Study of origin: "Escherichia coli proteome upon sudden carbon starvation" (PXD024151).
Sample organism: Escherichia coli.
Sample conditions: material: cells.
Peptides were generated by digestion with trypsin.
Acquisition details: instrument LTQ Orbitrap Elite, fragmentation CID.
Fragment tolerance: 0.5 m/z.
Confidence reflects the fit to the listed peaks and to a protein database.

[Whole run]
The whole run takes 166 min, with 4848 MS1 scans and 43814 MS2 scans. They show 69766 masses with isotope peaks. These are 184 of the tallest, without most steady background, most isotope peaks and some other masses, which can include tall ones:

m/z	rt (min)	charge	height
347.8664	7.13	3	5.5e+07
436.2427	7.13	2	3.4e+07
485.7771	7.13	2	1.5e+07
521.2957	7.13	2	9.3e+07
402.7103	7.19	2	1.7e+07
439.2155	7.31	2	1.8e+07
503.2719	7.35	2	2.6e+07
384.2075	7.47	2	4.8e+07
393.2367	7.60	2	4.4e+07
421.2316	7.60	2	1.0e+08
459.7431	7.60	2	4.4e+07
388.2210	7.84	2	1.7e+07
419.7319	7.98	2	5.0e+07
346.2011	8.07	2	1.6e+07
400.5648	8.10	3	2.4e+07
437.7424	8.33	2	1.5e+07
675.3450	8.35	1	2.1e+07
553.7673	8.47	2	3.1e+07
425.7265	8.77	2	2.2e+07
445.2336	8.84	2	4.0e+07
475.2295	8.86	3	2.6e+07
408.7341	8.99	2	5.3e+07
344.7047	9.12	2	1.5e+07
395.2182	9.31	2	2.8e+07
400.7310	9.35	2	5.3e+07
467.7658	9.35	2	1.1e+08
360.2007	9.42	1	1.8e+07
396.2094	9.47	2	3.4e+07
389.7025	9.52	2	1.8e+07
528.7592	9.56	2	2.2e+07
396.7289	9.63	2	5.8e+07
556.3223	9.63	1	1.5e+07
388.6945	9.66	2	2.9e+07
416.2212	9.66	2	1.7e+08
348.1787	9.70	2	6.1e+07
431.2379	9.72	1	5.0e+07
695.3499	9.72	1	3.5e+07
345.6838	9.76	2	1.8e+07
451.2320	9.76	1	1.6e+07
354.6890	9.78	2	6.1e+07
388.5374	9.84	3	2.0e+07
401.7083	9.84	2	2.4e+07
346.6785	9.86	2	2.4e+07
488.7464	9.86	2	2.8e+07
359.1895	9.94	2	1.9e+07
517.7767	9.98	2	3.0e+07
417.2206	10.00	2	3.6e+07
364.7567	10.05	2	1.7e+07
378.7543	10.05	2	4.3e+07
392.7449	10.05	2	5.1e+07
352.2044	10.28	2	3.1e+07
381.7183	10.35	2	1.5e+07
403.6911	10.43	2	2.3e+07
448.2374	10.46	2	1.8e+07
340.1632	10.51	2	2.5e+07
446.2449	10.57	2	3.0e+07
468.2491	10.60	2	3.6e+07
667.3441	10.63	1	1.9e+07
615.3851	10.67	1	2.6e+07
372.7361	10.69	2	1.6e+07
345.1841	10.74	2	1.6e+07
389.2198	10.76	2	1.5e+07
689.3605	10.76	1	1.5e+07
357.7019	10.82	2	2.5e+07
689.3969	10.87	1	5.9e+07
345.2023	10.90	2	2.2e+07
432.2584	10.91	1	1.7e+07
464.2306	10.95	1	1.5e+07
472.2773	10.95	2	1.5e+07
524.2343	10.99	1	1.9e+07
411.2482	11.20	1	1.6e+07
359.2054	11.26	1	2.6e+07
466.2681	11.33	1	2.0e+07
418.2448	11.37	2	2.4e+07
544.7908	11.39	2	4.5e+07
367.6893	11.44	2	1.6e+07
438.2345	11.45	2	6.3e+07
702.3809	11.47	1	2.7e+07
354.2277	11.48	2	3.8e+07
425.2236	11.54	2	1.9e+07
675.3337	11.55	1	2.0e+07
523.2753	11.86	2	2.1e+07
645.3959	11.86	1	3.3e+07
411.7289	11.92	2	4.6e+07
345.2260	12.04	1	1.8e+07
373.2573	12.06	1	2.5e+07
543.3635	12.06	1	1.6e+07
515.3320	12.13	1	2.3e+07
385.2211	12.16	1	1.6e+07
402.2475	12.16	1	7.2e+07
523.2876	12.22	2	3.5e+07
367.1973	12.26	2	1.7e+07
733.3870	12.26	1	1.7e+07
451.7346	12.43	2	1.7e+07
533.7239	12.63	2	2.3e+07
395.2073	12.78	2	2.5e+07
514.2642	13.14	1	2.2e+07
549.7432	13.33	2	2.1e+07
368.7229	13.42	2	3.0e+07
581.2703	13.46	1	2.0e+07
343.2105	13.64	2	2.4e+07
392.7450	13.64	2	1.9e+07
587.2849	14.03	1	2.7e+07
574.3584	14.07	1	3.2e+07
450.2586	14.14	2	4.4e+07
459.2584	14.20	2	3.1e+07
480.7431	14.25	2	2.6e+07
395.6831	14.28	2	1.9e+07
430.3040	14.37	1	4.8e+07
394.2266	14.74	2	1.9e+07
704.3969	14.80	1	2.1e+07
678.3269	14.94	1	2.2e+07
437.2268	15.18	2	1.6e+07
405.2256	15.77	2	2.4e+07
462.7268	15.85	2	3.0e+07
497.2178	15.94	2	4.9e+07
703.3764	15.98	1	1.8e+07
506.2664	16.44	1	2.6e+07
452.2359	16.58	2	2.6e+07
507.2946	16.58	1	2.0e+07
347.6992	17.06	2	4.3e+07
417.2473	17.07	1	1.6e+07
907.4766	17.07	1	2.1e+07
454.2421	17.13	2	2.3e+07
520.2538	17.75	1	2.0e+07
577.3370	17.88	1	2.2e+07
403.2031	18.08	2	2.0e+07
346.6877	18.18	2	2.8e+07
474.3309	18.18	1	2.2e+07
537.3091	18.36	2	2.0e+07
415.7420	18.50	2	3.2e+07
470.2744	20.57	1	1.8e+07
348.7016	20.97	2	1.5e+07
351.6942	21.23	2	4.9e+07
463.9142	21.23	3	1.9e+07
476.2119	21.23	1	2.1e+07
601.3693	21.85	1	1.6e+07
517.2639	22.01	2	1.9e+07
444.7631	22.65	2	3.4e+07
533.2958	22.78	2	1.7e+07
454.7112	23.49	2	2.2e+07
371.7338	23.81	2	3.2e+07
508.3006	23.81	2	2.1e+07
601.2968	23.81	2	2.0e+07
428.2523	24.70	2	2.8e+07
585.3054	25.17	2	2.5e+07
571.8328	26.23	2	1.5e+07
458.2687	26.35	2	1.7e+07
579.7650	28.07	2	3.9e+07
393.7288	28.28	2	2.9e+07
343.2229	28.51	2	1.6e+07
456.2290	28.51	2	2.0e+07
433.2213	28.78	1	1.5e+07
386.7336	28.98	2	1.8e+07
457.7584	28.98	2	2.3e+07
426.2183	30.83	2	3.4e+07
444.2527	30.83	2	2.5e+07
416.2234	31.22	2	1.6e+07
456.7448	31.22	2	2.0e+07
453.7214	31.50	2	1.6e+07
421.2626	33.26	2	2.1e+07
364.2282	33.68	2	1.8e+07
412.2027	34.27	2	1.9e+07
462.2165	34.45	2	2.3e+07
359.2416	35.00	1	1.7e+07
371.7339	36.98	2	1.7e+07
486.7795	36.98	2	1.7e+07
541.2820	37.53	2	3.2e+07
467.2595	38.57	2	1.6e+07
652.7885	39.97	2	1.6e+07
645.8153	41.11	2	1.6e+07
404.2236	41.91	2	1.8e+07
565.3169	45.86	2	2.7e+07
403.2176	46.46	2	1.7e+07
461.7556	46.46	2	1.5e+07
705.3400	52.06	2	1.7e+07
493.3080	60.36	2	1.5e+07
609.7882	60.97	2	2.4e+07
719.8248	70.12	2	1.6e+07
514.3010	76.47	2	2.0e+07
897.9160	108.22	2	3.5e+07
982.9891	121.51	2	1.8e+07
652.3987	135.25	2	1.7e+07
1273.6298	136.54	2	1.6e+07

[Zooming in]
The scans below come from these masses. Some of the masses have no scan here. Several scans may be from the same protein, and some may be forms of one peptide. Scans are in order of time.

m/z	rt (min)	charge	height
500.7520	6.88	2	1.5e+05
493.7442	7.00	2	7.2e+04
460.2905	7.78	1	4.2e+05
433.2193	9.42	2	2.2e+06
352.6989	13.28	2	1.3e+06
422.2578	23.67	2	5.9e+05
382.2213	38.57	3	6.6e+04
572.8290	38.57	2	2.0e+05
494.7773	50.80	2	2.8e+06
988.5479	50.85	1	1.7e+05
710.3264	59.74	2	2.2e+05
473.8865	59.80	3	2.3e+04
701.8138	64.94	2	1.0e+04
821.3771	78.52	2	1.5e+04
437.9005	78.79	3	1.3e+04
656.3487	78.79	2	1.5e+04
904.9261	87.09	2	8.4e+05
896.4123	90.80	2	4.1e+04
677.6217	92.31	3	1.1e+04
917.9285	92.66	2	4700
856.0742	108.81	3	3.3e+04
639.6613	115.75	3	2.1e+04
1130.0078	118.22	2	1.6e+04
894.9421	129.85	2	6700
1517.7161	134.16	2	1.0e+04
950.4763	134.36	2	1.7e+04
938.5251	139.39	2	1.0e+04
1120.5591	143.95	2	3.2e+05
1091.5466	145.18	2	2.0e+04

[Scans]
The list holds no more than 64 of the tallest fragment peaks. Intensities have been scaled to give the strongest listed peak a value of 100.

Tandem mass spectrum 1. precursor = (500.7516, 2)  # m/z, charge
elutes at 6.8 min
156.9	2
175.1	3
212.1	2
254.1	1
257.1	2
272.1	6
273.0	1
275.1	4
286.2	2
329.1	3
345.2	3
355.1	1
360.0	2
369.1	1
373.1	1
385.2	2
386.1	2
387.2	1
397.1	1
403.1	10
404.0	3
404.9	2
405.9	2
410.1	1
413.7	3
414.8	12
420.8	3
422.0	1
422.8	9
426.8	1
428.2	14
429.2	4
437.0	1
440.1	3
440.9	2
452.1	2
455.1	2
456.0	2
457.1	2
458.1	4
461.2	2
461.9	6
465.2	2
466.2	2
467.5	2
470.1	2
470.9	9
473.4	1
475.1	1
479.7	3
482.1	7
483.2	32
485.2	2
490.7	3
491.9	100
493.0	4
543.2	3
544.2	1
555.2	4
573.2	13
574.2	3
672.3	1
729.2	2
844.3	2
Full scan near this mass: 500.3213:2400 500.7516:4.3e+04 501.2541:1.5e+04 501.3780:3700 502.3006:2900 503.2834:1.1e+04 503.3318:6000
Proposed sequence: GDREDRPR
Match probability: 99%
Protein: ATP-dependent RNA helicase DeaD (deaD, Q8XA87)
Fragment ions: {"y1+ +R": 175.1, "y2+ +P": 272.1, "y3+ +R": 428.2, "y4+ +D": 543.2, "y6++ +RE": 414.8, "b3+ +GDR": 329.1, "b4+ +E": 458.1, "b5+ +D": 573.2, "b6+ +R": 729.2, "b4-H2O+": 440.1, "b5-H2O+": 555.2, "parent-H2O++": 491.9, "y3+ M+1": 429.2, "y4+ M+1": 544.2, "b5+ M+1": 574.2}

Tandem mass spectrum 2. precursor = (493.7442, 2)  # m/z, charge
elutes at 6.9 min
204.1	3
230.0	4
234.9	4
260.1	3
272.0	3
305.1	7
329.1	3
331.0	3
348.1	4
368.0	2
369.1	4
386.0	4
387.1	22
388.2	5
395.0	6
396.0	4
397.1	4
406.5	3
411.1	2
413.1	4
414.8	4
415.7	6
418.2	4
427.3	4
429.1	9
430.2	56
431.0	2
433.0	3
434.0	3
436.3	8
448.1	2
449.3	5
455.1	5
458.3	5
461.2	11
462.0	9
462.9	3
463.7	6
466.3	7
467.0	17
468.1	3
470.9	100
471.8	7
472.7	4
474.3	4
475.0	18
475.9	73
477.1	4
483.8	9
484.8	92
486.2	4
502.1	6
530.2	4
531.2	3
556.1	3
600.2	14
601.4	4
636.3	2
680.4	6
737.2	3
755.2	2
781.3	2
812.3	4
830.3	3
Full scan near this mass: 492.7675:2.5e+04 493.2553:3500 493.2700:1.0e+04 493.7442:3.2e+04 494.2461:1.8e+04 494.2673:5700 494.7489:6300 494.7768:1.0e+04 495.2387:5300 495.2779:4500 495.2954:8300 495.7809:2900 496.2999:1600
Proposed sequence: DRDDRGPR
Match probability: 99%
Protein: ATP-dependent RNA helicase DeaD (deaD, Q8XA87)
Fragment ions: {"y3+ +GPR": 329.1, "y5+ +DR": 600.2, "b3+ +DRD": 387.1, "b4+ +D": 502.1, "b7+ +RGP": 812.3, "b3-H2O+": 369.1, "parent-H2O++": 484.8, "b3+ M+1": 388.2, "y5+ M+1": 601.4}

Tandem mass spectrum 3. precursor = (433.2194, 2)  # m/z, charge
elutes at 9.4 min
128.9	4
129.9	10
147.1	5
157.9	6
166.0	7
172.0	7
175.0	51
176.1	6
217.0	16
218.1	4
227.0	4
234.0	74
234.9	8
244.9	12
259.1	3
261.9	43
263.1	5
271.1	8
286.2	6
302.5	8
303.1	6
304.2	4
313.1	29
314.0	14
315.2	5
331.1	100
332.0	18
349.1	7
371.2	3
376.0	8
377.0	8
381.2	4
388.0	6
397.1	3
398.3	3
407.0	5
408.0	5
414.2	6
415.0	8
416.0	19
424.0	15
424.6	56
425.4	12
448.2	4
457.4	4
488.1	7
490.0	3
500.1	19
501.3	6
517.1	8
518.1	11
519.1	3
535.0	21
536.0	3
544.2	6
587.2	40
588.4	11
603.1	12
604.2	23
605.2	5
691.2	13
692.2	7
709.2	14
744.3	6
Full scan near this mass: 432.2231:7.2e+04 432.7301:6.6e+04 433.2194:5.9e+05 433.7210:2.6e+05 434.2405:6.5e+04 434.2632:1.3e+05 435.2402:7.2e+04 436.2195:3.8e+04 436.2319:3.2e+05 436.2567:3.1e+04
Proposed sequence: NFSGERR
Match probability: 95%
Protein: ATP-dependent RNA helicase DeaD (deaD, Q8XA87)
Fragment ions: {"y1+ +R": 175.0, "y2+ +R": 331.1, "y5+ +SGE": 604.2, "y5++": 302.5, "y6++ +F": 376.0, "b2+ +NF": 261.9, "b3+ +S": 349.1, "b5+ +GE": 535.0, "b6+ +R": 691.2, "y2-H2O+": 313.1, "y5-NH3+": 587.2, "b2-NH3+": 244.9, "b4-H2O+": 388.0, "b5-NH3+": 518.1, "a2+": 234.0, "y4+ or b5-H2O+": 517.1, "parent-H2O++": 424.0, "b5-NH3+ M+1": 519.1, "b5+ M+1": 536.0, "y5-NH3+ M+1": 588.4, "y5+ M+1": 605.2, "b6+ M+1": 692.2}

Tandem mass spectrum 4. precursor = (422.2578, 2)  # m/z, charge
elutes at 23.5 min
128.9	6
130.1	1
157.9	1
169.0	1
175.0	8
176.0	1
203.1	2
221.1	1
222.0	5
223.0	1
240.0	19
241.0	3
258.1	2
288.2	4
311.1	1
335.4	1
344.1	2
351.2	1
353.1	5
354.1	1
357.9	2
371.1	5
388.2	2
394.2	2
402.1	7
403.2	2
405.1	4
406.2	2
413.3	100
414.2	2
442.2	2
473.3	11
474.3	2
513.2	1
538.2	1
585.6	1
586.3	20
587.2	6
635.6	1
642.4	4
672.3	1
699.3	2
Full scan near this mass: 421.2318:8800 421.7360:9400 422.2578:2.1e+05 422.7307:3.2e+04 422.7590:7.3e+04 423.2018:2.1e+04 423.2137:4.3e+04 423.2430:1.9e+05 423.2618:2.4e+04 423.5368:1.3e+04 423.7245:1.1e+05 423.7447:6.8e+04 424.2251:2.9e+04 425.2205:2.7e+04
Proposed sequence: EKLANLR
Match probability: 99%
Protein: Lysine--tRNA ligase (lysS, P0A8N3)
Fragment ions: {"y1+ +R": 175.0, "y2+ +L": 288.2, "y3+ +N": 402.1, "y4+ +A": 473.3, "y5+ +L": 586.3, "y6++ +K": 357.9, "b2+ +EK": 258.1, "b3+ +L": 371.1, "b4+ +A": 442.2, "b2-H2O+": 240.0, "b3-H2O+": 353.1, "parent-H2O++": 413.3, "y3+ M+1": 403.2, "y4+ M+1": 474.3, "y5+ M+1": 587.2}

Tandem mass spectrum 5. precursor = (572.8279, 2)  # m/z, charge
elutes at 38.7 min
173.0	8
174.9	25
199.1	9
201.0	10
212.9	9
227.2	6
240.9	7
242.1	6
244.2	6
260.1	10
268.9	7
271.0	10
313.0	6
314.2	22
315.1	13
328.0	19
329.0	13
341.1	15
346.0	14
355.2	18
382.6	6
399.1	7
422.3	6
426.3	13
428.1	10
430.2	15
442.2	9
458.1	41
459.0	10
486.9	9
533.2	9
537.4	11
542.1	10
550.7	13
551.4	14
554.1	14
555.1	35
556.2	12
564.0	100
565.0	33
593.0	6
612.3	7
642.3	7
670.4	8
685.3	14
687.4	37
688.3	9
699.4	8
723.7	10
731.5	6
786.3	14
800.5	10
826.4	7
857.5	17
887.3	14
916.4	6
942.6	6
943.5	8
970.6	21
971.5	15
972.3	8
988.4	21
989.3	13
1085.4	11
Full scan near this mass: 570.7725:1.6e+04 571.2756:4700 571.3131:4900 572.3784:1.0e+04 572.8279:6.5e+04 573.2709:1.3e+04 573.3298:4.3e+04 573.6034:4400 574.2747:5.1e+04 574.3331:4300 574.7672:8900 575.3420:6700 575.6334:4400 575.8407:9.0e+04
Proposed sequence: RTSLPGSTGLR
Match probability: 99%
Protein: Aerobic glycerol-3-phosphate dehydrogenase (glpD, P13035)
Fragment ions: {"y1+ +R": 174.9, "y5+": 533.2, "y7+ +PG": 687.4, "y9+ +SL": 887.3, "y10+ +T": 988.4, "b4+": 458.1, "b5+ +P": 555.1, "b6+ +G": 612.3, "b7+ +S": 699.4, "b9+ +TG": 857.5, "y2-NH3+": 271.0, "y4-H2O+": 428.1, "b2-NH3+": 240.9, "a4+": 430.2, "b3-NH3+ or y3-NH3+": 328.0, "y8+ or b8+": 800.5, "parent-H2O++": 564.0, "b4+ M+1": 459.0, "b5+ M+1": 556.2, "y7+ M+1": 688.3, "y10+ M+1": 989.3}

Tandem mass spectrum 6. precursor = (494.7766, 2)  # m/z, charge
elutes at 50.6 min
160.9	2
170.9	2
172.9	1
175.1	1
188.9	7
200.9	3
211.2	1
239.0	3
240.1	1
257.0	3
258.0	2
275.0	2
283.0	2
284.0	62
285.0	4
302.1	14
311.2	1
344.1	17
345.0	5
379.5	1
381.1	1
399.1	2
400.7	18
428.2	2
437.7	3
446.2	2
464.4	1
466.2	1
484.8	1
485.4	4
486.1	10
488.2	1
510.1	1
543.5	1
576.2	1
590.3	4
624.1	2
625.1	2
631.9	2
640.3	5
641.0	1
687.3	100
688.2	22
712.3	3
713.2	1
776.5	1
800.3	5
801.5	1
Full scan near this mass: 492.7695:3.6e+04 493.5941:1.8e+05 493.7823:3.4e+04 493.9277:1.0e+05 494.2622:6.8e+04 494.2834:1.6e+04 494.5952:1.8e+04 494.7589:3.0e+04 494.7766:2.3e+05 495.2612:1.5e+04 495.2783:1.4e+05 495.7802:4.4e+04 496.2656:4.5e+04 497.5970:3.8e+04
Against scan 5, this peptide measures about 156.10 Da lighter. The peaks in common include scan 5's y7+. Moved by the same mass: scan 5's b4+ to 302.1 (b3+ here), b5+ to 399.1 (b4+ here).
Proposed sequence: TSLPGSTGLR
Match probability: 99%
Protein: Aerobic glycerol-3-phosphate dehydrogenase (glpD, P13035)
Fragment ions: {"y4+": 446.2, "y6+ +GS": 590.3, "y7+ +P": 687.3, "y7++": 344.1, "y8+ +L": 800.3, "y8++": 400.7, "b2+ +TS": 188.9, "b3+ +L": 302.1, "b4+ +P": 399.1, "b2-H2O+": 170.9, "b3-H2O+": 284.0, "y7+ M+1": 688.2, "y8+ M+1": 801.5}

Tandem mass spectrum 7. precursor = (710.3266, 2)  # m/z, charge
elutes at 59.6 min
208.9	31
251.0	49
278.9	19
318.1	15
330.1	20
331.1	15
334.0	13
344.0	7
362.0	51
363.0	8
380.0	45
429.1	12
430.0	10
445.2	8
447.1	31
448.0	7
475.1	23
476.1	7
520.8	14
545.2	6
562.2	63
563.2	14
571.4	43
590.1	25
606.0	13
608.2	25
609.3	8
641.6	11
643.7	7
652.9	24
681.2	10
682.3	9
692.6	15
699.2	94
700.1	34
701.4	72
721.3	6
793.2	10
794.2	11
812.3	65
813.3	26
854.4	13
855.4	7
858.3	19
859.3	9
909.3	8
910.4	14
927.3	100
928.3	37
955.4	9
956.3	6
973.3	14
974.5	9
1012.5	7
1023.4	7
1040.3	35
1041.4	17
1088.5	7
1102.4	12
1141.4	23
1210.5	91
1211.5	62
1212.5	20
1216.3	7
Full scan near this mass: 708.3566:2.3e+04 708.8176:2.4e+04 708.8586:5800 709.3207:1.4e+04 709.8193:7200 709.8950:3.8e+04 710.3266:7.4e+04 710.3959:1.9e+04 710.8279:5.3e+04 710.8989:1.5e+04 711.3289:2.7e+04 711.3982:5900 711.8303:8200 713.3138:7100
Proposed sequence: DYTLDIHDENGK
Match probability: 99%
Protein: Aerobic glycerol-3-phosphate dehydrogenase (glpD, P13035)
Fragment ions: {"y3+ +NGK": 318.1, "y4+ +E": 447.1, "y5+ +D": 562.2, "y6+ +H": 699.2, "y7+ +I": 812.3, "y8+ +D": 927.3, "y9+ +L": 1040.3, "y9++": 520.8, "y10+ +T": 1141.4, "y10++": 571.4, "y11++ +Y": 652.9, "b2+ +DY": 278.9, "b3+ +T": 380.0, "b5+ +LD": 608.2, "b6+ +I": 721.3, "b7+ +H": 858.3, "b8+ +D": 973.3, "b9+ +E": 1102.4, "b10+ +N": 1216.3, "y4-H2O+": 429.1, "y5-NH3+": 545.2, "y6-H2O+": 681.2, "y8-H2O+": 909.3, "y8-NH3+": 910.4, "y9-NH3+": 1023.4, "y11-H2O++": 643.7, "b3-H2O+": 362.0, "b4-H2O+": 475.1, "b5-H2O+": 590.1, "a2+": 251.0, "parent-H2O++": 701.4, "b3-H2O+ M+1": 363.0, "y4+ M+1": 448.0, "y5+ M+1": 563.2, "b5+ M+1": 609.3, "y6+ M+1": 700.1, "y7+ M+1": 813.3, "b7+ M+1": 859.3, "y8+ M+1": 928.3, "y9+ M+1": 1041.4}

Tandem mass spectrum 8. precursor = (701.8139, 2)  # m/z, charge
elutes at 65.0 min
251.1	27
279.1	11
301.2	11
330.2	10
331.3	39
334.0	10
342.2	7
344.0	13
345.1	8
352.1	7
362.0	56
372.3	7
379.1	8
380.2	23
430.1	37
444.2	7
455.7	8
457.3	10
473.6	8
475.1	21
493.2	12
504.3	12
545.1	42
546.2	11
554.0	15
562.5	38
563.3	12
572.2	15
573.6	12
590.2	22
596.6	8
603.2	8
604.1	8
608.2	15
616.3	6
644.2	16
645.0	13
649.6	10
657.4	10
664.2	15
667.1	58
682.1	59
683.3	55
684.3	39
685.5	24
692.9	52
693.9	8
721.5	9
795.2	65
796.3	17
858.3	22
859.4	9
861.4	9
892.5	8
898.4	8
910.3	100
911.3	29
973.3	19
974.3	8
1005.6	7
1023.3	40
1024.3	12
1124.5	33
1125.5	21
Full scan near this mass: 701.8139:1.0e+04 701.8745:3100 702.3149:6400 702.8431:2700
Relative to scan 7, this peptide measures about 17.03 Da lighter. Shared peaks include scan 7's b2+, b3+, b5+, b7+ and b8+. Moved by the same mass: scan 7's y3+ to 301.2, y4+ to 430.1, y5+ to 545.1, y6+ to 682.1, y7+ to 795.2.
Proposed sequence: DYTLDIHDEN[-17.0265]GK
Match probability: 70%
Protein: Aerobic glycerol-3-phosphate dehydrogenase (glpD, P13035), if the peptide is right
Fragment ions: {"y3+ +N[-17.0265]GK": 301.2, "y4+ +E": 430.1, "y5+ +D": 545.1, "y6+ +H": 682.1, "y7+ +I": 795.2, "y8+ +D": 910.3, "y8++": 455.7, "y9+ +L": 1023.3, "y10+ +T": 1124.5, "y10++": 562.5, "y11++ +Y": 644.2, "b2+ +DY": 279.1, "b3+ +T": 380.2, "b4+ +L": 493.2, "b5+ +D": 608.2, "b7+ +IH": 858.3, "b8+ +D": 973.3, "y6-H2O+": 664.2, "b3-H2O+": 362.0, "b4-H2O+": 475.1, "a2+": 251.1, "a3+": 352.1, "parent-H2O++": 692.9, "y5+ M+1": 546.2, "y7+ M+1": 796.3, "b7+ M+1": 859.4, "y8+ M+1": 911.3, "b8+ M+1": 974.3, "y9+ M+1": 1024.3, "y10+ M+1": 1125.5}

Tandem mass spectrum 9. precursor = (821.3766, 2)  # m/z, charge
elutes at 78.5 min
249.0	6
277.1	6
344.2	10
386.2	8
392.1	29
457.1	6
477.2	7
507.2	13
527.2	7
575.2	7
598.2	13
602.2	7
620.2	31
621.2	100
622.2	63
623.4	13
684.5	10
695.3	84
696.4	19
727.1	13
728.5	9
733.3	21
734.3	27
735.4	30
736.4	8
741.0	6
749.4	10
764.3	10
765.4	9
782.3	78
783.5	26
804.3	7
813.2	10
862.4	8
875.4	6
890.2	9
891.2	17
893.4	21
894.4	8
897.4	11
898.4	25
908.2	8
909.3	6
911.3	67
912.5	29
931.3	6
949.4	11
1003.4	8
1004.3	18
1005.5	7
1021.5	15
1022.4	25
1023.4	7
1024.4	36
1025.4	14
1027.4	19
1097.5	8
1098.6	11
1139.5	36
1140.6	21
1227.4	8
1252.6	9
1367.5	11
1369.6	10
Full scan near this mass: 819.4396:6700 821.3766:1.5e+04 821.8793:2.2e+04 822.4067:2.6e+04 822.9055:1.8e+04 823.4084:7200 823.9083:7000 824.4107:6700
Proposed sequence: ETGQEAEYLPEGYR
Match probability: 90%
Protein: Type I restriction enzyme EcoKI methylase subunit (hsdM, P08957)
Fragment ions: {"y5+": 621.2, "y6+ +L": 734.3, "y7+ +Y": 897.4, "y9+ +AE": 1097.5, "b8+": 908.2, "b9+ +L": 1021.5, "y4-NH3+": 507.2, "b5-H2O+": 527.2, "b6-H2O+": 598.2, "b7-H2O+": 727.1, "b8-H2O+": 890.2, "b8-NH3+": 891.2, "b9-H2O+": 1003.4, "b9-NH3+": 1004.3, "b8+ M+1": 909.3, "b9-NH3+ M+1": 1005.5}

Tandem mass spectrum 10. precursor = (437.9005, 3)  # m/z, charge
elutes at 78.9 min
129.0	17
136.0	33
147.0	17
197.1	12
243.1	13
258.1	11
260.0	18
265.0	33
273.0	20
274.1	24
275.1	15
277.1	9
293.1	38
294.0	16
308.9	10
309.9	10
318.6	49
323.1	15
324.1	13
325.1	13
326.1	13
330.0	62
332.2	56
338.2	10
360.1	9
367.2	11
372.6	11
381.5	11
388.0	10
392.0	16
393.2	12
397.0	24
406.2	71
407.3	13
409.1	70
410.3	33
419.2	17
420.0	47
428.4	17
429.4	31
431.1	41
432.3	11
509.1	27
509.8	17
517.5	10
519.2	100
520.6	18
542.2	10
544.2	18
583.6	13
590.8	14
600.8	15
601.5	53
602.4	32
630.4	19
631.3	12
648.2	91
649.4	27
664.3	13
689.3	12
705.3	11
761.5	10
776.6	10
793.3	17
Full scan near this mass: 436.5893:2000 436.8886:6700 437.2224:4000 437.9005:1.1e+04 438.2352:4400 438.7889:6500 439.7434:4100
Proposed sequence: MKQYLELMQK
Match probability: 99%
Protein: Thymidylate synthase (thyA, P0A886)
Fragment ions: {"y1+ +K": 147.0, "y3+ +MQ": 406.2, "y4+ +L": 519.2, "y5+ +E": 648.2, "y6+ +L": 761.5, "y9++ +KQY": 590.8, "b2+ +MK": 260.0, "b5+ +QYL": 664.3, "b6+ +E": 793.3, "y2-NH3+": 258.1, "a3+": 360.1, "imm Y": 136.0, "y3+ M+1": 407.3, "y5+ M+1": 649.4}

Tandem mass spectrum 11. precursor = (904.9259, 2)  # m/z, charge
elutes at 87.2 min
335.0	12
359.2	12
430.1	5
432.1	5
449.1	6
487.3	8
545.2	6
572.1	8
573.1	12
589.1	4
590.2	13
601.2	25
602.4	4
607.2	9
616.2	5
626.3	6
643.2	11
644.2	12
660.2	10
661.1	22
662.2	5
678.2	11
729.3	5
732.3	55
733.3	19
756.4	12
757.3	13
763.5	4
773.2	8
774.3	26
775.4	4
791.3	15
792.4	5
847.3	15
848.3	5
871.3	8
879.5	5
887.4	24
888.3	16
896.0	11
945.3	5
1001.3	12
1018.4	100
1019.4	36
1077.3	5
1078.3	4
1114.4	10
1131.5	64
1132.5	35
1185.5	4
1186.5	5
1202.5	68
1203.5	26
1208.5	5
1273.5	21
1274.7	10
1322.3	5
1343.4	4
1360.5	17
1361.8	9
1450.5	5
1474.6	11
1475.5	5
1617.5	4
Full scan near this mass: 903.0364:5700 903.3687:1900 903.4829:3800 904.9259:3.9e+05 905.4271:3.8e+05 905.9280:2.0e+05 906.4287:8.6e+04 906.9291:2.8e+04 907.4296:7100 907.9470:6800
Proposed sequence: NGYNSAALNGDMNQALR
Match probability: 99%
Protein: ATP-dependent RNA helicase DeaD (deaD, Q8XA87)
Fragment ions: {"y3+ +ALR": 359.2, "y4+ +Q": 487.3, "y5+ +N": 601.2, "y6+ +M": 732.3, "y7+ +D": 847.3, "y9+ +NG": 1018.4, "y10+ +L": 1131.5, "y11+ +A": 1202.5, "y12+ +A": 1273.5, "y13+ +S": 1360.5, "y14+ +N": 1474.6, "b3+ +NGY": 335.0, "b4+ +N": 449.1, "b6+ +SA": 607.2, "b7+ +A": 678.2, "b8+ +L": 791.3, "b11+ +NGD": 1077.3, "b12+ +M": 1208.5, "b13+ +N": 1322.3, "b14+ +Q": 1450.5, "y9-NH3+": 1001.3, "y10-NH3+": 1114.4, "y11-NH3+": 1185.5, "b4-NH3+": 432.1, "b6-H2O+": 589.1, "b6-NH3+": 590.2, "b7-H2O+": 660.2, "b7-NH3+": 661.1, "b8-H2O+": 773.2, "b8-NH3+": 774.3, "b10-NH3+": 945.3, "b16-NH3+": 1617.5, "b9-H2O+ or y8-NH3+": 887.4, "parent-H2O++": 896.0, "y5+ M+1": 602.4, "b7-NH3+ M+1": 662.2, "y6+ M+1": 733.3, "b8-NH3+ M+1": 775.4, "b8+ M+1": 792.4, "y7+ M+1": 848.3, "y9+ M+1": 1019.4, "y10+ M+1": 1132.5, "y11+ M+1": 1203.5, "y12+ M+1": 1274.7, "y14+ M+1": 1475.5}

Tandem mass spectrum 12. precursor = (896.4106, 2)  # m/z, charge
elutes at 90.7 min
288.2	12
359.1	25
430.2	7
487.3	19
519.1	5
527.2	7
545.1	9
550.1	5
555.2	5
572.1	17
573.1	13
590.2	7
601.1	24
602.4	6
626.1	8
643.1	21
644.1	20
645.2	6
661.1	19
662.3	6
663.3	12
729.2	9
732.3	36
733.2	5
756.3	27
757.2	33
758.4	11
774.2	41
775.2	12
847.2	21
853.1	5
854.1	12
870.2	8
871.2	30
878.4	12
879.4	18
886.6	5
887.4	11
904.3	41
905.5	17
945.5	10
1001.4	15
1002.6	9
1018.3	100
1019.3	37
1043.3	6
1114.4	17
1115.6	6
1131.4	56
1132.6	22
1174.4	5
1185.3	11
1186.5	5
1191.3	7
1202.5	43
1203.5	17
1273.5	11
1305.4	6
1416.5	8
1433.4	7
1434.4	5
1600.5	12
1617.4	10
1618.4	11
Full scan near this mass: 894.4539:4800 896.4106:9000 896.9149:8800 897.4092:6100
Compared with scan 11, the neutral mass is about 17.03 Da lighter. Shared peaks include that scan's y4+, y5+, y6+, y7+, y9+, y10+, y11+ and y12+. Shifted by that mass: that scan's b6+ to 590.2, b7+ to 661.1, b8+ to 774.2, b12+ to 1191.3, b13+ to 1305.4.
Proposed sequence: NGYN[-17.0265]SAALNGDMNQALR
Match probability: 50%
Other candidates: N[-17.0265]GYNSAALNGDMNQALR, 20%
Protein: ATP-dependent RNA helicase DeaD (deaD, Q8XA87), if the peptide is right
Fragment ions under the best match: {"y2+ +LR": 288.2, "y3+ +A": 359.1, "y4+ +Q": 487.3, "y5+ +N": 601.1, "y6+ +M": 732.3, "y7+ +D": 847.2, "y8+ +G": 904.3, "y9+ +N": 1018.3, "y10+ +L": 1131.4, "y11+ +A": 1202.5, "y12+ +A": 1273.5, "y14++ +N[-17.0265]S": 729.2, "b5+": 519.1, "b6+ +A": 590.2, "b7+ +A": 661.1, "b8+ +L": 774.2, "b12+": 1191.3, "b13+ +N": 1305.4, "b14+ +Q": 1433.4, "b16+ +AL": 1617.4, "y9-NH3+": 1001.4, "y10-NH3+": 1114.4, "b6-H2O+": 572.1, "b7-H2O+": 643.1, "b8-H2O+": 756.3, "b8-NH3+": 757.2, "b9-H2O+": 870.2, "b9-NH3+": 871.2, "b11-NH3+": 1043.3, "b12-NH3+": 1174.4, "b14-NH3+": 1416.5, "b16-NH3+": 1600.5, "parent-H2O++": 887.4, "b7+ M+1": 662.3, "y6+ M+1": 733.2, "b8-NH3+ M+1": 758.4, "b8+ M+1": 775.2, "y8+ M+1": 905.5, "y9+ M+1": 1019.3, "y11+ M+1": 1203.5, "b14+ M+1": 1434.4, "b16+ M+1": 1618.4}

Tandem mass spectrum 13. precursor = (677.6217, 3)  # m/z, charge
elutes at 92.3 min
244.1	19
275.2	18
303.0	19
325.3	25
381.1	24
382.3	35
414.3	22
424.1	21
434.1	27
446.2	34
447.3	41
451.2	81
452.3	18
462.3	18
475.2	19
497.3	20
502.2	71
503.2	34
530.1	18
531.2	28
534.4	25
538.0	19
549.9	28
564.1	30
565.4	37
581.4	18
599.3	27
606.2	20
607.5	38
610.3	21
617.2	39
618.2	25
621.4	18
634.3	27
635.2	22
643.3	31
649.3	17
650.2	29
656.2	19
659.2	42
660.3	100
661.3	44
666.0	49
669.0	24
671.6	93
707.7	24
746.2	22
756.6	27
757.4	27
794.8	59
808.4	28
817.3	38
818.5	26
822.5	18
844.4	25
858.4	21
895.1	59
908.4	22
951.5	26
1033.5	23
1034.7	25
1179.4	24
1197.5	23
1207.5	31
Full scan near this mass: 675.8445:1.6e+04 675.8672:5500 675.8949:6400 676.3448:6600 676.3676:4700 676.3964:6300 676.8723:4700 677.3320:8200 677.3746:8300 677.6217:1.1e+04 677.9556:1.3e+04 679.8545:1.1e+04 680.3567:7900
Proposed sequence: EIGNGFSELNDAEDQAQR, carrying a calcium ion in place of two protons (+37.947 Da) at an undetermined site
Match probability: 90%
Protein: Lysine--tRNA ligase (lysS, P0A8N3)
Fragment ions: {"y2+ +QR": 303.0, "y4+ +QA": 502.2, "y5+ +D": 617.2, "y6+ +E": 746.2, "y7+ +A": 817.3, "y10+ +LND[+37.9469]": 1197.5, "y16++": 895.1, "y17++ +I": 951.5, "b4+": 414.3, "b10++": 531.2, "b11++ +D[+37.9469]": 607.5, "b12++ +A": 643.3, "b12-H2O++": 634.3, "b13++ or y12++": 707.7, "parent-H2O+++": 671.6}

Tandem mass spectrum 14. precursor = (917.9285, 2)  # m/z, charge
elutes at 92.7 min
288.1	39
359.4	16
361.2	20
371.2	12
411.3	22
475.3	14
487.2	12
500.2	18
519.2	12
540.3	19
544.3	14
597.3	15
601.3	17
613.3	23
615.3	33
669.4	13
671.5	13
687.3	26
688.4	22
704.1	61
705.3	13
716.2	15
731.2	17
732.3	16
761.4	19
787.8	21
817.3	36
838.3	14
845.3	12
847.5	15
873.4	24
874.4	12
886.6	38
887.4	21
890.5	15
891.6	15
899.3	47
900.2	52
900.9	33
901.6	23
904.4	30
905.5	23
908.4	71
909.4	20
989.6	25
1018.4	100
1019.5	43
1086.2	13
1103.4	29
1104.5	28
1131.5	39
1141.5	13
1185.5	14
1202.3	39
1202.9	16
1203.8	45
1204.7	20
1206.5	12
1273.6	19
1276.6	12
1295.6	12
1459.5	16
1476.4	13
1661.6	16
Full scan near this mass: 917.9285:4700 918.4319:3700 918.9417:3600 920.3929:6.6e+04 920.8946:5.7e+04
Against scan 11, the neutral mass is about 26.01 Da heavier. The peaks in common include scan 11's y4+, y5+, y7+, y9+, y10+ and y12+. Moved by the same mass: scan 11's b7+ to 704.1, b8+ to 817.3, b11+ to 1103.4.
Proposed sequence: [+26.0157]-NGYNSAALNGDMNQALR
Match probability: 85%
Protein: ATP-dependent RNA helicase DeaD (deaD, Q8XA87)
Fragment ions: {"y2+ +LR": 288.1, "y4+ +QA": 487.2, "y5+ +N": 601.3, "y7+ +DM": 847.5, "y8+ +G": 904.4, "y9+ +N": 1018.4, "y10+ +L": 1131.5, "y12+ +AA": 1273.6, "b7+": 704.1, "b8+ +L": 817.3, "b11+ +NGD": 1103.4, "y11-NH3+": 1185.5, "b6-H2O+": 615.3, "b7-NH3+": 687.3, "b14-NH3+": 1459.5, "a12+": 1206.5, "b7+ M+1": 705.3, "y9+ M+1": 1019.5}

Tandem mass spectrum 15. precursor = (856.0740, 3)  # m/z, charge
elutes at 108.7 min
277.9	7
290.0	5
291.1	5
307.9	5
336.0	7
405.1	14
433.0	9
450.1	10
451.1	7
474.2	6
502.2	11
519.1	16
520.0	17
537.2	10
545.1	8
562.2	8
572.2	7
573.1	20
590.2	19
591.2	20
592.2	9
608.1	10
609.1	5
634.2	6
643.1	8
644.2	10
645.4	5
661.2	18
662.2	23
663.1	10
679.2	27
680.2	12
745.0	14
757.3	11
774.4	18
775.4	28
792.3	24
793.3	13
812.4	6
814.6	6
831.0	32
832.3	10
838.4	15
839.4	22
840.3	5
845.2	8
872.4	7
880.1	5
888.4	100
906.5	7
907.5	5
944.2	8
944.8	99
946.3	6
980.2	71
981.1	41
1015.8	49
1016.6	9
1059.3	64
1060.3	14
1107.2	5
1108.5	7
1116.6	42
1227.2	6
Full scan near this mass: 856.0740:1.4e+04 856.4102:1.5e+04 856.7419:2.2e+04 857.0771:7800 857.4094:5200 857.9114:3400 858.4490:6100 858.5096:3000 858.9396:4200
Proposed sequence: N[+0.9840]GYNSAALNGDMNQALREQTLER
Match probability: 50%
Other candidates: NGYN[+0.9840]SAALNGDMNQALREQTLER, 30%; NGYNSAALN[+0.9840]GDMNQALREQTLER, 5%
Protein: ATP-dependent RNA helicase DeaD (deaD, Q8XA87)
Fragment ions under the best match: {"y6+": 775.4, "y12++": 745.0, "y14++ +GD": 831.0, "y16++ +LN": 944.8, "y17++ +A": 980.2, "y18++ +A": 1015.8, "y19++ +S": 1059.3, "b3+ +N[+0.9840]GY": 336.0, "b4+ +N": 450.1, "b5+ +S": 537.2, "b6+ +A": 608.1, "b7+ +A": 679.2, "b8+ +L": 792.3, "b9+ +N": 906.5, "y6-H2O+": 757.3, "b4-NH3+": 433.0, "b5-H2O+": 519.1, "b5-NH3+": 520.0, "b6-H2O+": 590.2, "b6-NH3+": 591.2, "b7-H2O+": 661.2, "b8-H2O+": 774.4, "b10-NH3+": 946.3, "b13++ or b7-NH3+": 662.2, "y15++ or b9-H2O+": 888.4, "b6-NH3+ M+1": 592.2, "b6+ M+1": 609.1, "b7+ M+1": 680.2, "b8+ M+1": 793.3, "b9+ M+1": 907.5}

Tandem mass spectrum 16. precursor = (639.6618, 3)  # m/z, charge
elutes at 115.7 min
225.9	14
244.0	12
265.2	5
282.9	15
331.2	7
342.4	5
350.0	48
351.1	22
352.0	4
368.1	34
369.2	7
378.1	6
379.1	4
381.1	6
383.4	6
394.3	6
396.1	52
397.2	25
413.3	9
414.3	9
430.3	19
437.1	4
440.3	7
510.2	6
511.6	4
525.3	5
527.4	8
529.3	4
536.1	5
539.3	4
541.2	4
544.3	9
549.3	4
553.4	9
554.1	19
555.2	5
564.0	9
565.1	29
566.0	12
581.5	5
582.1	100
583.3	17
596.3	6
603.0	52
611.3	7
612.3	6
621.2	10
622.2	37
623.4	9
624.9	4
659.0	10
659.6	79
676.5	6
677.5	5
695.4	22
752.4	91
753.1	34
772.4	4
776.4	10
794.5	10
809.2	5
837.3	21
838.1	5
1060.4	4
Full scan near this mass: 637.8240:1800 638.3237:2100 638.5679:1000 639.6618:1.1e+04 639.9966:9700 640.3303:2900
Proposed sequence: ENGLWIVEAEDIDTGKK
Match probability: 99%
Protein: Aerobic glycerol-3-phosphate dehydrogenase (glpD, P13035)
Fragment ions: {"y6++": 331.2, "y7+ +D": 776.4, "y10++ +EAE": 553.4, "y11++ +V": 603.0, "y12++ +I": 659.6, "y13++ +W": 752.4, "y15++ +GL": 837.3, "b2+ +EN": 244.0, "y10-H2O++": 544.3, "b5-H2O+": 582.1, "b6-H2O+": 695.4, "b7-H2O+": 794.5, "b12-H2O++": 676.5, "b5-H2O+ M+1": 583.3}

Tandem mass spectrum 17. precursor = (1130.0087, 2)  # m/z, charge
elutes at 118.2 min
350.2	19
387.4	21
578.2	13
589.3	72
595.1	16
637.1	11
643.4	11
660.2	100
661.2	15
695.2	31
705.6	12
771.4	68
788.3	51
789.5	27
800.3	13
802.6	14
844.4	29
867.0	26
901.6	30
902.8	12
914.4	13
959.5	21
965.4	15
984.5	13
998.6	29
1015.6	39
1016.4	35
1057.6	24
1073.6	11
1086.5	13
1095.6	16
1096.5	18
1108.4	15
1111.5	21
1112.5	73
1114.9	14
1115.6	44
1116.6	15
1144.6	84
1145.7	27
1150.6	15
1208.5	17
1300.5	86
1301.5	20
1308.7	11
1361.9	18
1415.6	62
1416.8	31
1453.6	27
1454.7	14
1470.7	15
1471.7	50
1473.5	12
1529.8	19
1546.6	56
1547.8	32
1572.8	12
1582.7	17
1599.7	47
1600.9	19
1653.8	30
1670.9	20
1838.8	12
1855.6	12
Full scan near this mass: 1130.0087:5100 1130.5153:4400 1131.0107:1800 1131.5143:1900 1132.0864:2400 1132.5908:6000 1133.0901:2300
Proposed sequence: EYAYWMDGVENLQAGQQEK
Match probability: 99%
Protein: Periplasmic trehalase (treA, P13482)
Fragment ions: {"y5+": 589.3, "y6+ +A": 660.2, "y7+ +Q": 788.3, "y8+ +L": 901.6, "y9+ +N": 1015.6, "y10+ +E": 1144.6, "y12+ +GV": 1300.5, "y13+ +D": 1415.6, "y14+ +M": 1546.6, "y15++ +W": 867.0, "b6+": 844.4, "b7+ +D": 959.5, "b9+ +GV": 1115.6, "b12+ +ENL": 1471.7, "b13+ +Q": 1599.7, "b14+ +A": 1670.9, "b16+ +GQ": 1855.6, "y6-NH3+": 643.4, "y7-NH3+": 771.4, "y14-NH3+": 1529.8, "b5-H2O+": 695.2, "b12-H2O+": 1453.6, "b13-NH3+": 1582.7, "b16-NH3+": 1838.8, "y9-NH3+ or b8-H2O+": 998.6, "y6+ M+1": 661.2, "y7+ M+1": 789.5, "b9+ M+1": 1116.6, "y10+ M+1": 1145.7, "y12+ M+1": 1301.5, "y13+ M+1": 1416.8, "b12-H2O+ M+1": 1454.7, "y14+ M+1": 1547.8}

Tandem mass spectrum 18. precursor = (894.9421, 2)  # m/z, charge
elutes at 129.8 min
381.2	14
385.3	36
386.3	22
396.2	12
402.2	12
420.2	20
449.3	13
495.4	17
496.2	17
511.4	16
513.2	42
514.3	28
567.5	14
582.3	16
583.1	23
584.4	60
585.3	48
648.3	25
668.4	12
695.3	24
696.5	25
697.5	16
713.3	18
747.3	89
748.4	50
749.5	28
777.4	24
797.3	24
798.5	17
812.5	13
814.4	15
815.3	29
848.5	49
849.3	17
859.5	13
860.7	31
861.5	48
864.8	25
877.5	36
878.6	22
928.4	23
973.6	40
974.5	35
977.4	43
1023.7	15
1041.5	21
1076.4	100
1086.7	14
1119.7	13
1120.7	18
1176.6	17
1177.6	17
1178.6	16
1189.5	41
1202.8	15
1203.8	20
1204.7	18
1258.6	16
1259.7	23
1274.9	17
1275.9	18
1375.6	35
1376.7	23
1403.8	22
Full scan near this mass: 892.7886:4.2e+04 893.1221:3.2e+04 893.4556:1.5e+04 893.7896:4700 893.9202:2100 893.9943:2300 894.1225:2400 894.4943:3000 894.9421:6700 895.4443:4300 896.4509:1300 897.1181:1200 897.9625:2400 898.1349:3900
Proposed sequence: ENGLWIVEAEDIDTGK
Match probability: 99%
Protein: Aerobic glycerol-3-phosphate dehydrogenase (glpD, P13035)
Fragment ions: {"y4+": 420.2, "y6+ +DI": 648.3, "y7+ +E": 777.4, "y8+ +A": 848.5, "y9+ +E": 977.4, "y10+ +V": 1076.4, "y11+ +I": 1189.5, "y12+ +W": 1375.6, "b6+": 713.3, "b7+ +V": 812.5, "y4-H2O+": 402.2, "b4-H2O+": 396.2, "b5-H2O+": 582.3, "b5-NH3+": 583.1, "b6-H2O+": 695.3, "b6-NH3+": 696.5, "y8+ M+1": 849.3, "y12+ M+1": 1376.7}

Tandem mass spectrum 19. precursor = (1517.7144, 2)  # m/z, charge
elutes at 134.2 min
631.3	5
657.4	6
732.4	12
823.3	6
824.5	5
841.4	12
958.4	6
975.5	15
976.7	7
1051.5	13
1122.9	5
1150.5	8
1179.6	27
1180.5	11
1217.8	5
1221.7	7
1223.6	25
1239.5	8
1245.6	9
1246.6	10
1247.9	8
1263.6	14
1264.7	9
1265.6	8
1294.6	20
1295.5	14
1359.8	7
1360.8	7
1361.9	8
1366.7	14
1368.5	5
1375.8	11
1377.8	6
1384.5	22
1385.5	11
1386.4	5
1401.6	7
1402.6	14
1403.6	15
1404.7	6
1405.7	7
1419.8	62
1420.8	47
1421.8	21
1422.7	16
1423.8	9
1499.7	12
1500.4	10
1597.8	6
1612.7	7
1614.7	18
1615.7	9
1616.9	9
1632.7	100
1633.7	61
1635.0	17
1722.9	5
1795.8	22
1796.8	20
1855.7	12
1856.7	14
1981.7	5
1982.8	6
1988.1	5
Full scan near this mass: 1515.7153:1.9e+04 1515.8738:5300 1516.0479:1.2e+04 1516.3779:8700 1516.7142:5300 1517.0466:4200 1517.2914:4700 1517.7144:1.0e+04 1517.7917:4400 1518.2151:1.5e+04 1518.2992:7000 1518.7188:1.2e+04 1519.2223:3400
Proposed sequence: YDVSTTGTGGGGGEYPLQDGFGWTNGVTLK
Match probability: 90%
Protein: Periplasmic trehalase (treA, P13482)
Fragment ions: {"y6+": 631.3, "y7+ +T": 732.4, "y9+ +GW": 975.5, "y11+ +GF": 1179.6, "y12+ +D": 1294.6, "y13+ +Q": 1422.7, "y15+ +PL": 1632.7, "y16+ +Y": 1795.8, "b14+": 1239.5, "b15+ +Y": 1402.6, "b16+ +P": 1499.7, "b17+ +L": 1612.7, "b19+ +QD": 1855.7, "y9-NH3+": 958.4, "y13-NH3+": 1405.7, "b15-H2O+": 1384.5, "y9+ M+1": 976.7, "y11+ M+1": 1180.5, "y12+ M+1": 1295.5, "b15-H2O+ M+1": 1385.5, "b15+ M+1": 1403.6, "y13+ M+1": 1423.8, "y15+ M+1": 1633.7, "y16+ M+1": 1796.8, "b19+ M+1": 1856.7}

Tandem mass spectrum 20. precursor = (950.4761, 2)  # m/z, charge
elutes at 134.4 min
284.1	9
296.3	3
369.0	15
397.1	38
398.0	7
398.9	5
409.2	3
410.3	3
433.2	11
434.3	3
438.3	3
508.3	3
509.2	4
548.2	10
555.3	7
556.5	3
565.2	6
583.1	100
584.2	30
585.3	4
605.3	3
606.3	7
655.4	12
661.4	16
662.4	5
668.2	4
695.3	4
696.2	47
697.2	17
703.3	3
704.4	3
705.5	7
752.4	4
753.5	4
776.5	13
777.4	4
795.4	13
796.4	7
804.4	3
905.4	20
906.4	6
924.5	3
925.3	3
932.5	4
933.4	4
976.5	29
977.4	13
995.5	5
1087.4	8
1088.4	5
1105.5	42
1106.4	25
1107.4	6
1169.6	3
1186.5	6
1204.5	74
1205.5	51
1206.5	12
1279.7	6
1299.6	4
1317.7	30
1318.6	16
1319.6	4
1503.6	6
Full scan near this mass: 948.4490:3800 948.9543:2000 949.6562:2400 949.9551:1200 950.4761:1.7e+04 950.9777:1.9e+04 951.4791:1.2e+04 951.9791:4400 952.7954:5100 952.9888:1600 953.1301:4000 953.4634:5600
Proposed sequence: EN[-17.0265]GLWIVEAEDIDTGKK
Match probability: 70%
Protein: Aerobic glycerol-3-phosphate dehydrogenase (glpD, P13035), if the peptide is right
Fragment ions: {"y4+": 433.2, "y5+ +D": 548.2, "y6+ +I": 661.4, "y7+ +D": 776.5, "y8+ +E": 905.4, "y9+ +A": 976.5, "y10+ +E": 1105.5, "y11+ +V": 1204.5, "y12+ +I": 1317.7, "y13++ +W": 752.4, "b3+ +EN[-17.0265]G": 284.1, "b4+ +L": 397.1, "b5+ +W": 583.1, "b6+ +I": 696.2, "b7+ +V": 795.4, "b8+ +E": 924.5, "b9+ +A": 995.5, "y10-H2O+": 1087.4, "y11-H2O+": 1186.5, "y12-H2O+": 1299.6, "b5-H2O+": 565.2, "a4+": 369.0, "a5+": 555.3, "a6+": 668.2, "b4+ M+1": 398.0, "y4+ M+1": 434.3, "b5+ M+1": 584.2, "y6+ M+1": 662.4, "b6+ M+1": 697.2, "b7+ M+1": 796.4, "y11+ M+1": 1205.5, "y12+ M+1": 1318.6}

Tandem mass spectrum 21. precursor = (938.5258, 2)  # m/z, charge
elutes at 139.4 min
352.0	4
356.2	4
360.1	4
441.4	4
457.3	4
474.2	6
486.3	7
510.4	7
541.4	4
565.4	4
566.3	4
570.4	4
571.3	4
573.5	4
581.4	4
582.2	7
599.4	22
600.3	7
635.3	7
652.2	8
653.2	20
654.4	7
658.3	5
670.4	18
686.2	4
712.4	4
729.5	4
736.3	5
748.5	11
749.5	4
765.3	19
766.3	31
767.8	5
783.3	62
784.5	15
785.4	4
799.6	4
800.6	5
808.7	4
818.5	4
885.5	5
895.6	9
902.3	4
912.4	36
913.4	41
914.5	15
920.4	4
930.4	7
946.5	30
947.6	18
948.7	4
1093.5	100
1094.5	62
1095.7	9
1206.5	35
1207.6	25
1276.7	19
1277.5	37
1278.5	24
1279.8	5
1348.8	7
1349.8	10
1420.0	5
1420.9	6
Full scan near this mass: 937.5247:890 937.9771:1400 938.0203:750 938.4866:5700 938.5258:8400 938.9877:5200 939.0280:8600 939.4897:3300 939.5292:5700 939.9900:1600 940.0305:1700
Proposed sequence: NQLTAAALFPLYVNAAAK
Match probability: 99%
Protein: Periplasmic trehalase (treA, P13482)
Fragment ions: {"y4+": 360.1, "y5+ +N": 474.2, "y7+ +YV": 736.3, "y9+ +PL": 946.5, "y10+ +F": 1093.5, "y11+ +L": 1206.5, "y12+ +A": 1277.5, "y13+ +A": 1348.8, "b3+ +NQL": 356.2, "b6+ +TAA": 599.4, "b7+ +A": 670.4, "b8+ +L": 783.3, "b9+ +F": 930.4, "b6-NH3+": 582.2, "b7-H2O+": 652.2, "b7-NH3+": 653.2, "b8-H2O+": 765.3, "b8-NH3+": 766.3, "b9-H2O+": 912.4, "b9-NH3+": 913.4, "a6+": 571.3, "b6+ M+1": 600.3, "b7-NH3+ M+1": 654.4, "b9-NH3+ M+1": 914.5, "y9+ M+1": 947.6, "y10+ M+1": 1094.5, "y11+ M+1": 1207.6, "y12+ M+1": 1278.5}

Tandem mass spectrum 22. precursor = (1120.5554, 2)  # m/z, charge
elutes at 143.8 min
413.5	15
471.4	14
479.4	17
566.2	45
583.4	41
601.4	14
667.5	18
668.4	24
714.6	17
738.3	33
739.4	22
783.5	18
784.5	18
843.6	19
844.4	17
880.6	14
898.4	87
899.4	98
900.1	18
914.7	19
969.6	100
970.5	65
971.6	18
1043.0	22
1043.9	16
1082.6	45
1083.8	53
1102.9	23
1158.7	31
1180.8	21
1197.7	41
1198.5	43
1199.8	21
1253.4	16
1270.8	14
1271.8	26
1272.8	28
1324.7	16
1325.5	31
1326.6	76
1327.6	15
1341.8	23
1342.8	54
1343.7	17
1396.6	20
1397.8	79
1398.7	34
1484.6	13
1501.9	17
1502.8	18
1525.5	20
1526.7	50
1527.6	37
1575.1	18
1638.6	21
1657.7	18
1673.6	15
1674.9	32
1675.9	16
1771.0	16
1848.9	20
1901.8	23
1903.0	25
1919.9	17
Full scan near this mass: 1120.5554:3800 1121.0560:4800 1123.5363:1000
Proposed sequence: GLSVLMLEAQ[+0.9840]DLAC[+57.0215]ATSSASSK
Match probability: 85%
Protein: Aerobic glycerol-3-phosphate dehydrogenase (glpD, P13035)
Fragment ions: {"y5+": 479.4, "y6+ +S": 566.2, "y7+ +T": 667.5, "y8+ +A": 738.3, "y9+ +C[+57.0215]": 898.4, "y10+ +A": 969.6, "y11+ +L": 1082.6, "y12+ +D": 1197.7, "y13+ +Q[+0.9840]": 1326.6, "y14+ +A": 1397.8, "y15+ +E": 1526.7, "y17+ +ML": 1771.0, "b6+": 601.4, "b7+ +L": 714.6, "b8+ +E": 843.6, "b9+ +A": 914.7, "b11+ +Q[+0.9840]D": 1158.7, "b12+ +L": 1271.8, "b13+ +A": 1342.8, "b14+ +C[+57.0215]": 1502.8, "b16+ +AT": 1674.9, "b18+ +SS": 1848.9, "b19+ +A": 1919.9, "y9-H2O+": 880.6, "b6-H2O+": 583.4, "b13-H2O+": 1324.7, "b14-H2O+": 1484.6, "b16-NH3+": 1657.7, "y10+ M+1": 970.5, "y13+ M+1": 1327.6, "b13+ M+1": 1343.7, "y14+ M+1": 1398.7, "y15+ M+1": 1527.6, "b16+ M+1": 1675.9}

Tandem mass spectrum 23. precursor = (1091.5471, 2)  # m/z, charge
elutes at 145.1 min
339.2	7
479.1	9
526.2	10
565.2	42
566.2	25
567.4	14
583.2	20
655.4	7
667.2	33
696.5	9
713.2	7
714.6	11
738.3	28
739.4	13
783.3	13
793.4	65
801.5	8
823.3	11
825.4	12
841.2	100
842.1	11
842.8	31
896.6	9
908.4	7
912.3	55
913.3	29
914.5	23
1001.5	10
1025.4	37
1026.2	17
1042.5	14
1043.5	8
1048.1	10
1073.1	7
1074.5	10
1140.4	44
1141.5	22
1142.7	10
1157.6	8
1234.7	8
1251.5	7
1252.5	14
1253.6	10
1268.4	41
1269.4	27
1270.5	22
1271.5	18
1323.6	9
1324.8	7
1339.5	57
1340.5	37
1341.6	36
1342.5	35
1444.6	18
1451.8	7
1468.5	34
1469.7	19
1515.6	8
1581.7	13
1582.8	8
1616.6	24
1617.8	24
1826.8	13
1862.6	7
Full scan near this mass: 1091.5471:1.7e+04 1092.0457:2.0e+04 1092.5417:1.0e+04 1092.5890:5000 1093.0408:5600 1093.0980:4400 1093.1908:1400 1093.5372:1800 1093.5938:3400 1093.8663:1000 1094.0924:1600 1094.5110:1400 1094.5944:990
Relative to scan 22, the neutral mass is about 58.02 Da lighter. The peaks in common include that scan's y5+, y6+, y7+ and y8+. Shifted by that mass: scan 22's b14+ to 1444.6, b16+ to 1616.6, y13+ to 1268.4, y14+ to 1339.5, y15+ to 1468.5.
Proposed sequence: GLSVLMLEAQDLACATSSASSK
Match probability: 99%
Protein: Aerobic glycerol-3-phosphate dehydrogenase (glpD, P13035)
Fragment ions: {"y5+": 479.1, "y6+ +S": 566.2, "y7+ +T": 667.2, "y8+ +A": 738.3, "y9+ +C": 841.2, "y10+ +A": 912.3, "y11+ +L": 1025.4, "y12+ +D": 1140.4, "y13+ +Q": 1268.4, "y14+ +A": 1339.5, "y15+ +E": 1468.5, "y16+ +L": 1581.7, "b10+": 1042.5, "b11+ +D": 1157.6, "b14+ +LAC": 1444.6, "b15+ +A": 1515.6, "b16+ +T": 1616.6, "y9-H2O+": 823.3, "y13-NH3+": 1251.5, "b4-H2O+": 339.2, "b6-H2O+": 583.2, "b8-H2O+": 825.4, "b12-H2O+": 1252.5, "b13-H2O+": 1323.6, "y8+ M+1": 739.4, "y9+ M+1": 842.1, "y10+ M+1": 913.3, "y11+ M+1": 1026.2, "b10+ M+1": 1043.5, "y12+ M+1": 1141.5, "y13+ M+1": 1269.4, "y14+ M+1": 1340.5, "y16+ M+1": 1582.8, "b16+ M+1": 1617.8}

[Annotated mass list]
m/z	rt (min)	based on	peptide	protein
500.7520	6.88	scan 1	GDREDRPR	deaD
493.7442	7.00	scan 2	DRDDRGPR	deaD
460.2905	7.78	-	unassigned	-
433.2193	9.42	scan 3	NFSGERR	deaD
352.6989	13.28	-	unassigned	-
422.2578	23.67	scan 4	EKLANLR	lysS
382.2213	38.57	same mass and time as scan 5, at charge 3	RTSLPGSTGLR	glpD
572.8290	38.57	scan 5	RTSLPGSTGLR	glpD
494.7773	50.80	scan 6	TSLPGSTGLR	glpD
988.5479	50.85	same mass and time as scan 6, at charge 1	TSLPGSTGLR	glpD
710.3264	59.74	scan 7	DYTLDIHDENGK	glpD
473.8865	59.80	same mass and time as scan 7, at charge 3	DYTLDIHDENGK	glpD
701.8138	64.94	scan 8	DYTLDIHDEN[-17.0265]GK (uncertain)	glpD, if the peptide is right
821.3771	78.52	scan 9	ETGQEAEYLPEGYR	hsdM
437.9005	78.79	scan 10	MKQYLELMQK	thyA
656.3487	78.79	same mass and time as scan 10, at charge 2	MKQYLELMQK	thyA
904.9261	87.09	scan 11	NGYNSAALNGDMNQALR	deaD
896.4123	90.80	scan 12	NGYN[-17.0265]SAALNGDMNQALR (uncertain)	deaD, if the peptide is right
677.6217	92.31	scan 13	EIGNGFSELNDAEDQAQR + a calcium ion in place of two protons (+37.947 Da) (site open)	lysS
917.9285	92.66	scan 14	[+26.0157]-NGYNSAALNGDMNQALR	deaD
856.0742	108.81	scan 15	N[+0.9840]GYNSAALNGDMNQALREQTLER (site uncertain)	deaD
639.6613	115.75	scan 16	ENGLWIVEAEDIDTGKK	glpD
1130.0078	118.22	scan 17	EYAYWMDGVENLQAGQQEK	treA
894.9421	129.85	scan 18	ENGLWIVEAEDIDTGK	glpD
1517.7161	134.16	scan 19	YDVSTTGTGGGGGEYPLQDGFGWTNGVTLK	treA
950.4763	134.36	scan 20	EN[-17.0265]GLWIVEAEDIDTGKK (uncertain)	glpD, if the peptide is right
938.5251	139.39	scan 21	NQLTAAALFPLYVNAAAK	treA
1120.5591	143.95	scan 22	GLSVLMLEAQ[+0.9840]DLAC[+57.0215]ATSSASSK	glpD
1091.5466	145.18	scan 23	GLSVLMLEAQDLACATSSASSK	glpD

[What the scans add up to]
- Scans 1, 2, 3, 11, 14 and 15: 5 peptides of ATP-dependent RNA helicase DeaD (deaD, Q8XA87). These scans cover residues 268-290, 454-461, 470-477 and 588-594 of its 629 residues. Scan 12 may belong here too.
- Scans 4 and 13: 2 peptides of Lysine--tRNA ligase (lysS, P0A8N3). These scans cover residues 24-30 and 422-439 of its 505 residues.
- Scans 5, 6, 7, 16, 18, 22 and 23: 6 peptides of Aerobic glycerol-3-phosphate dehydrogenase (glpD, P13035). These scans cover residues 26-47, 114-124, 178-194 and 333-344 of its 501 residues. Scans 8 and 20 may belong here too.
- Scans 17, 19 and 21: 3 peptides of Periplasmic trehalase (treA, P13482). These scans cover residues 237-255, 399-416 and 498-527 of its 565 residues.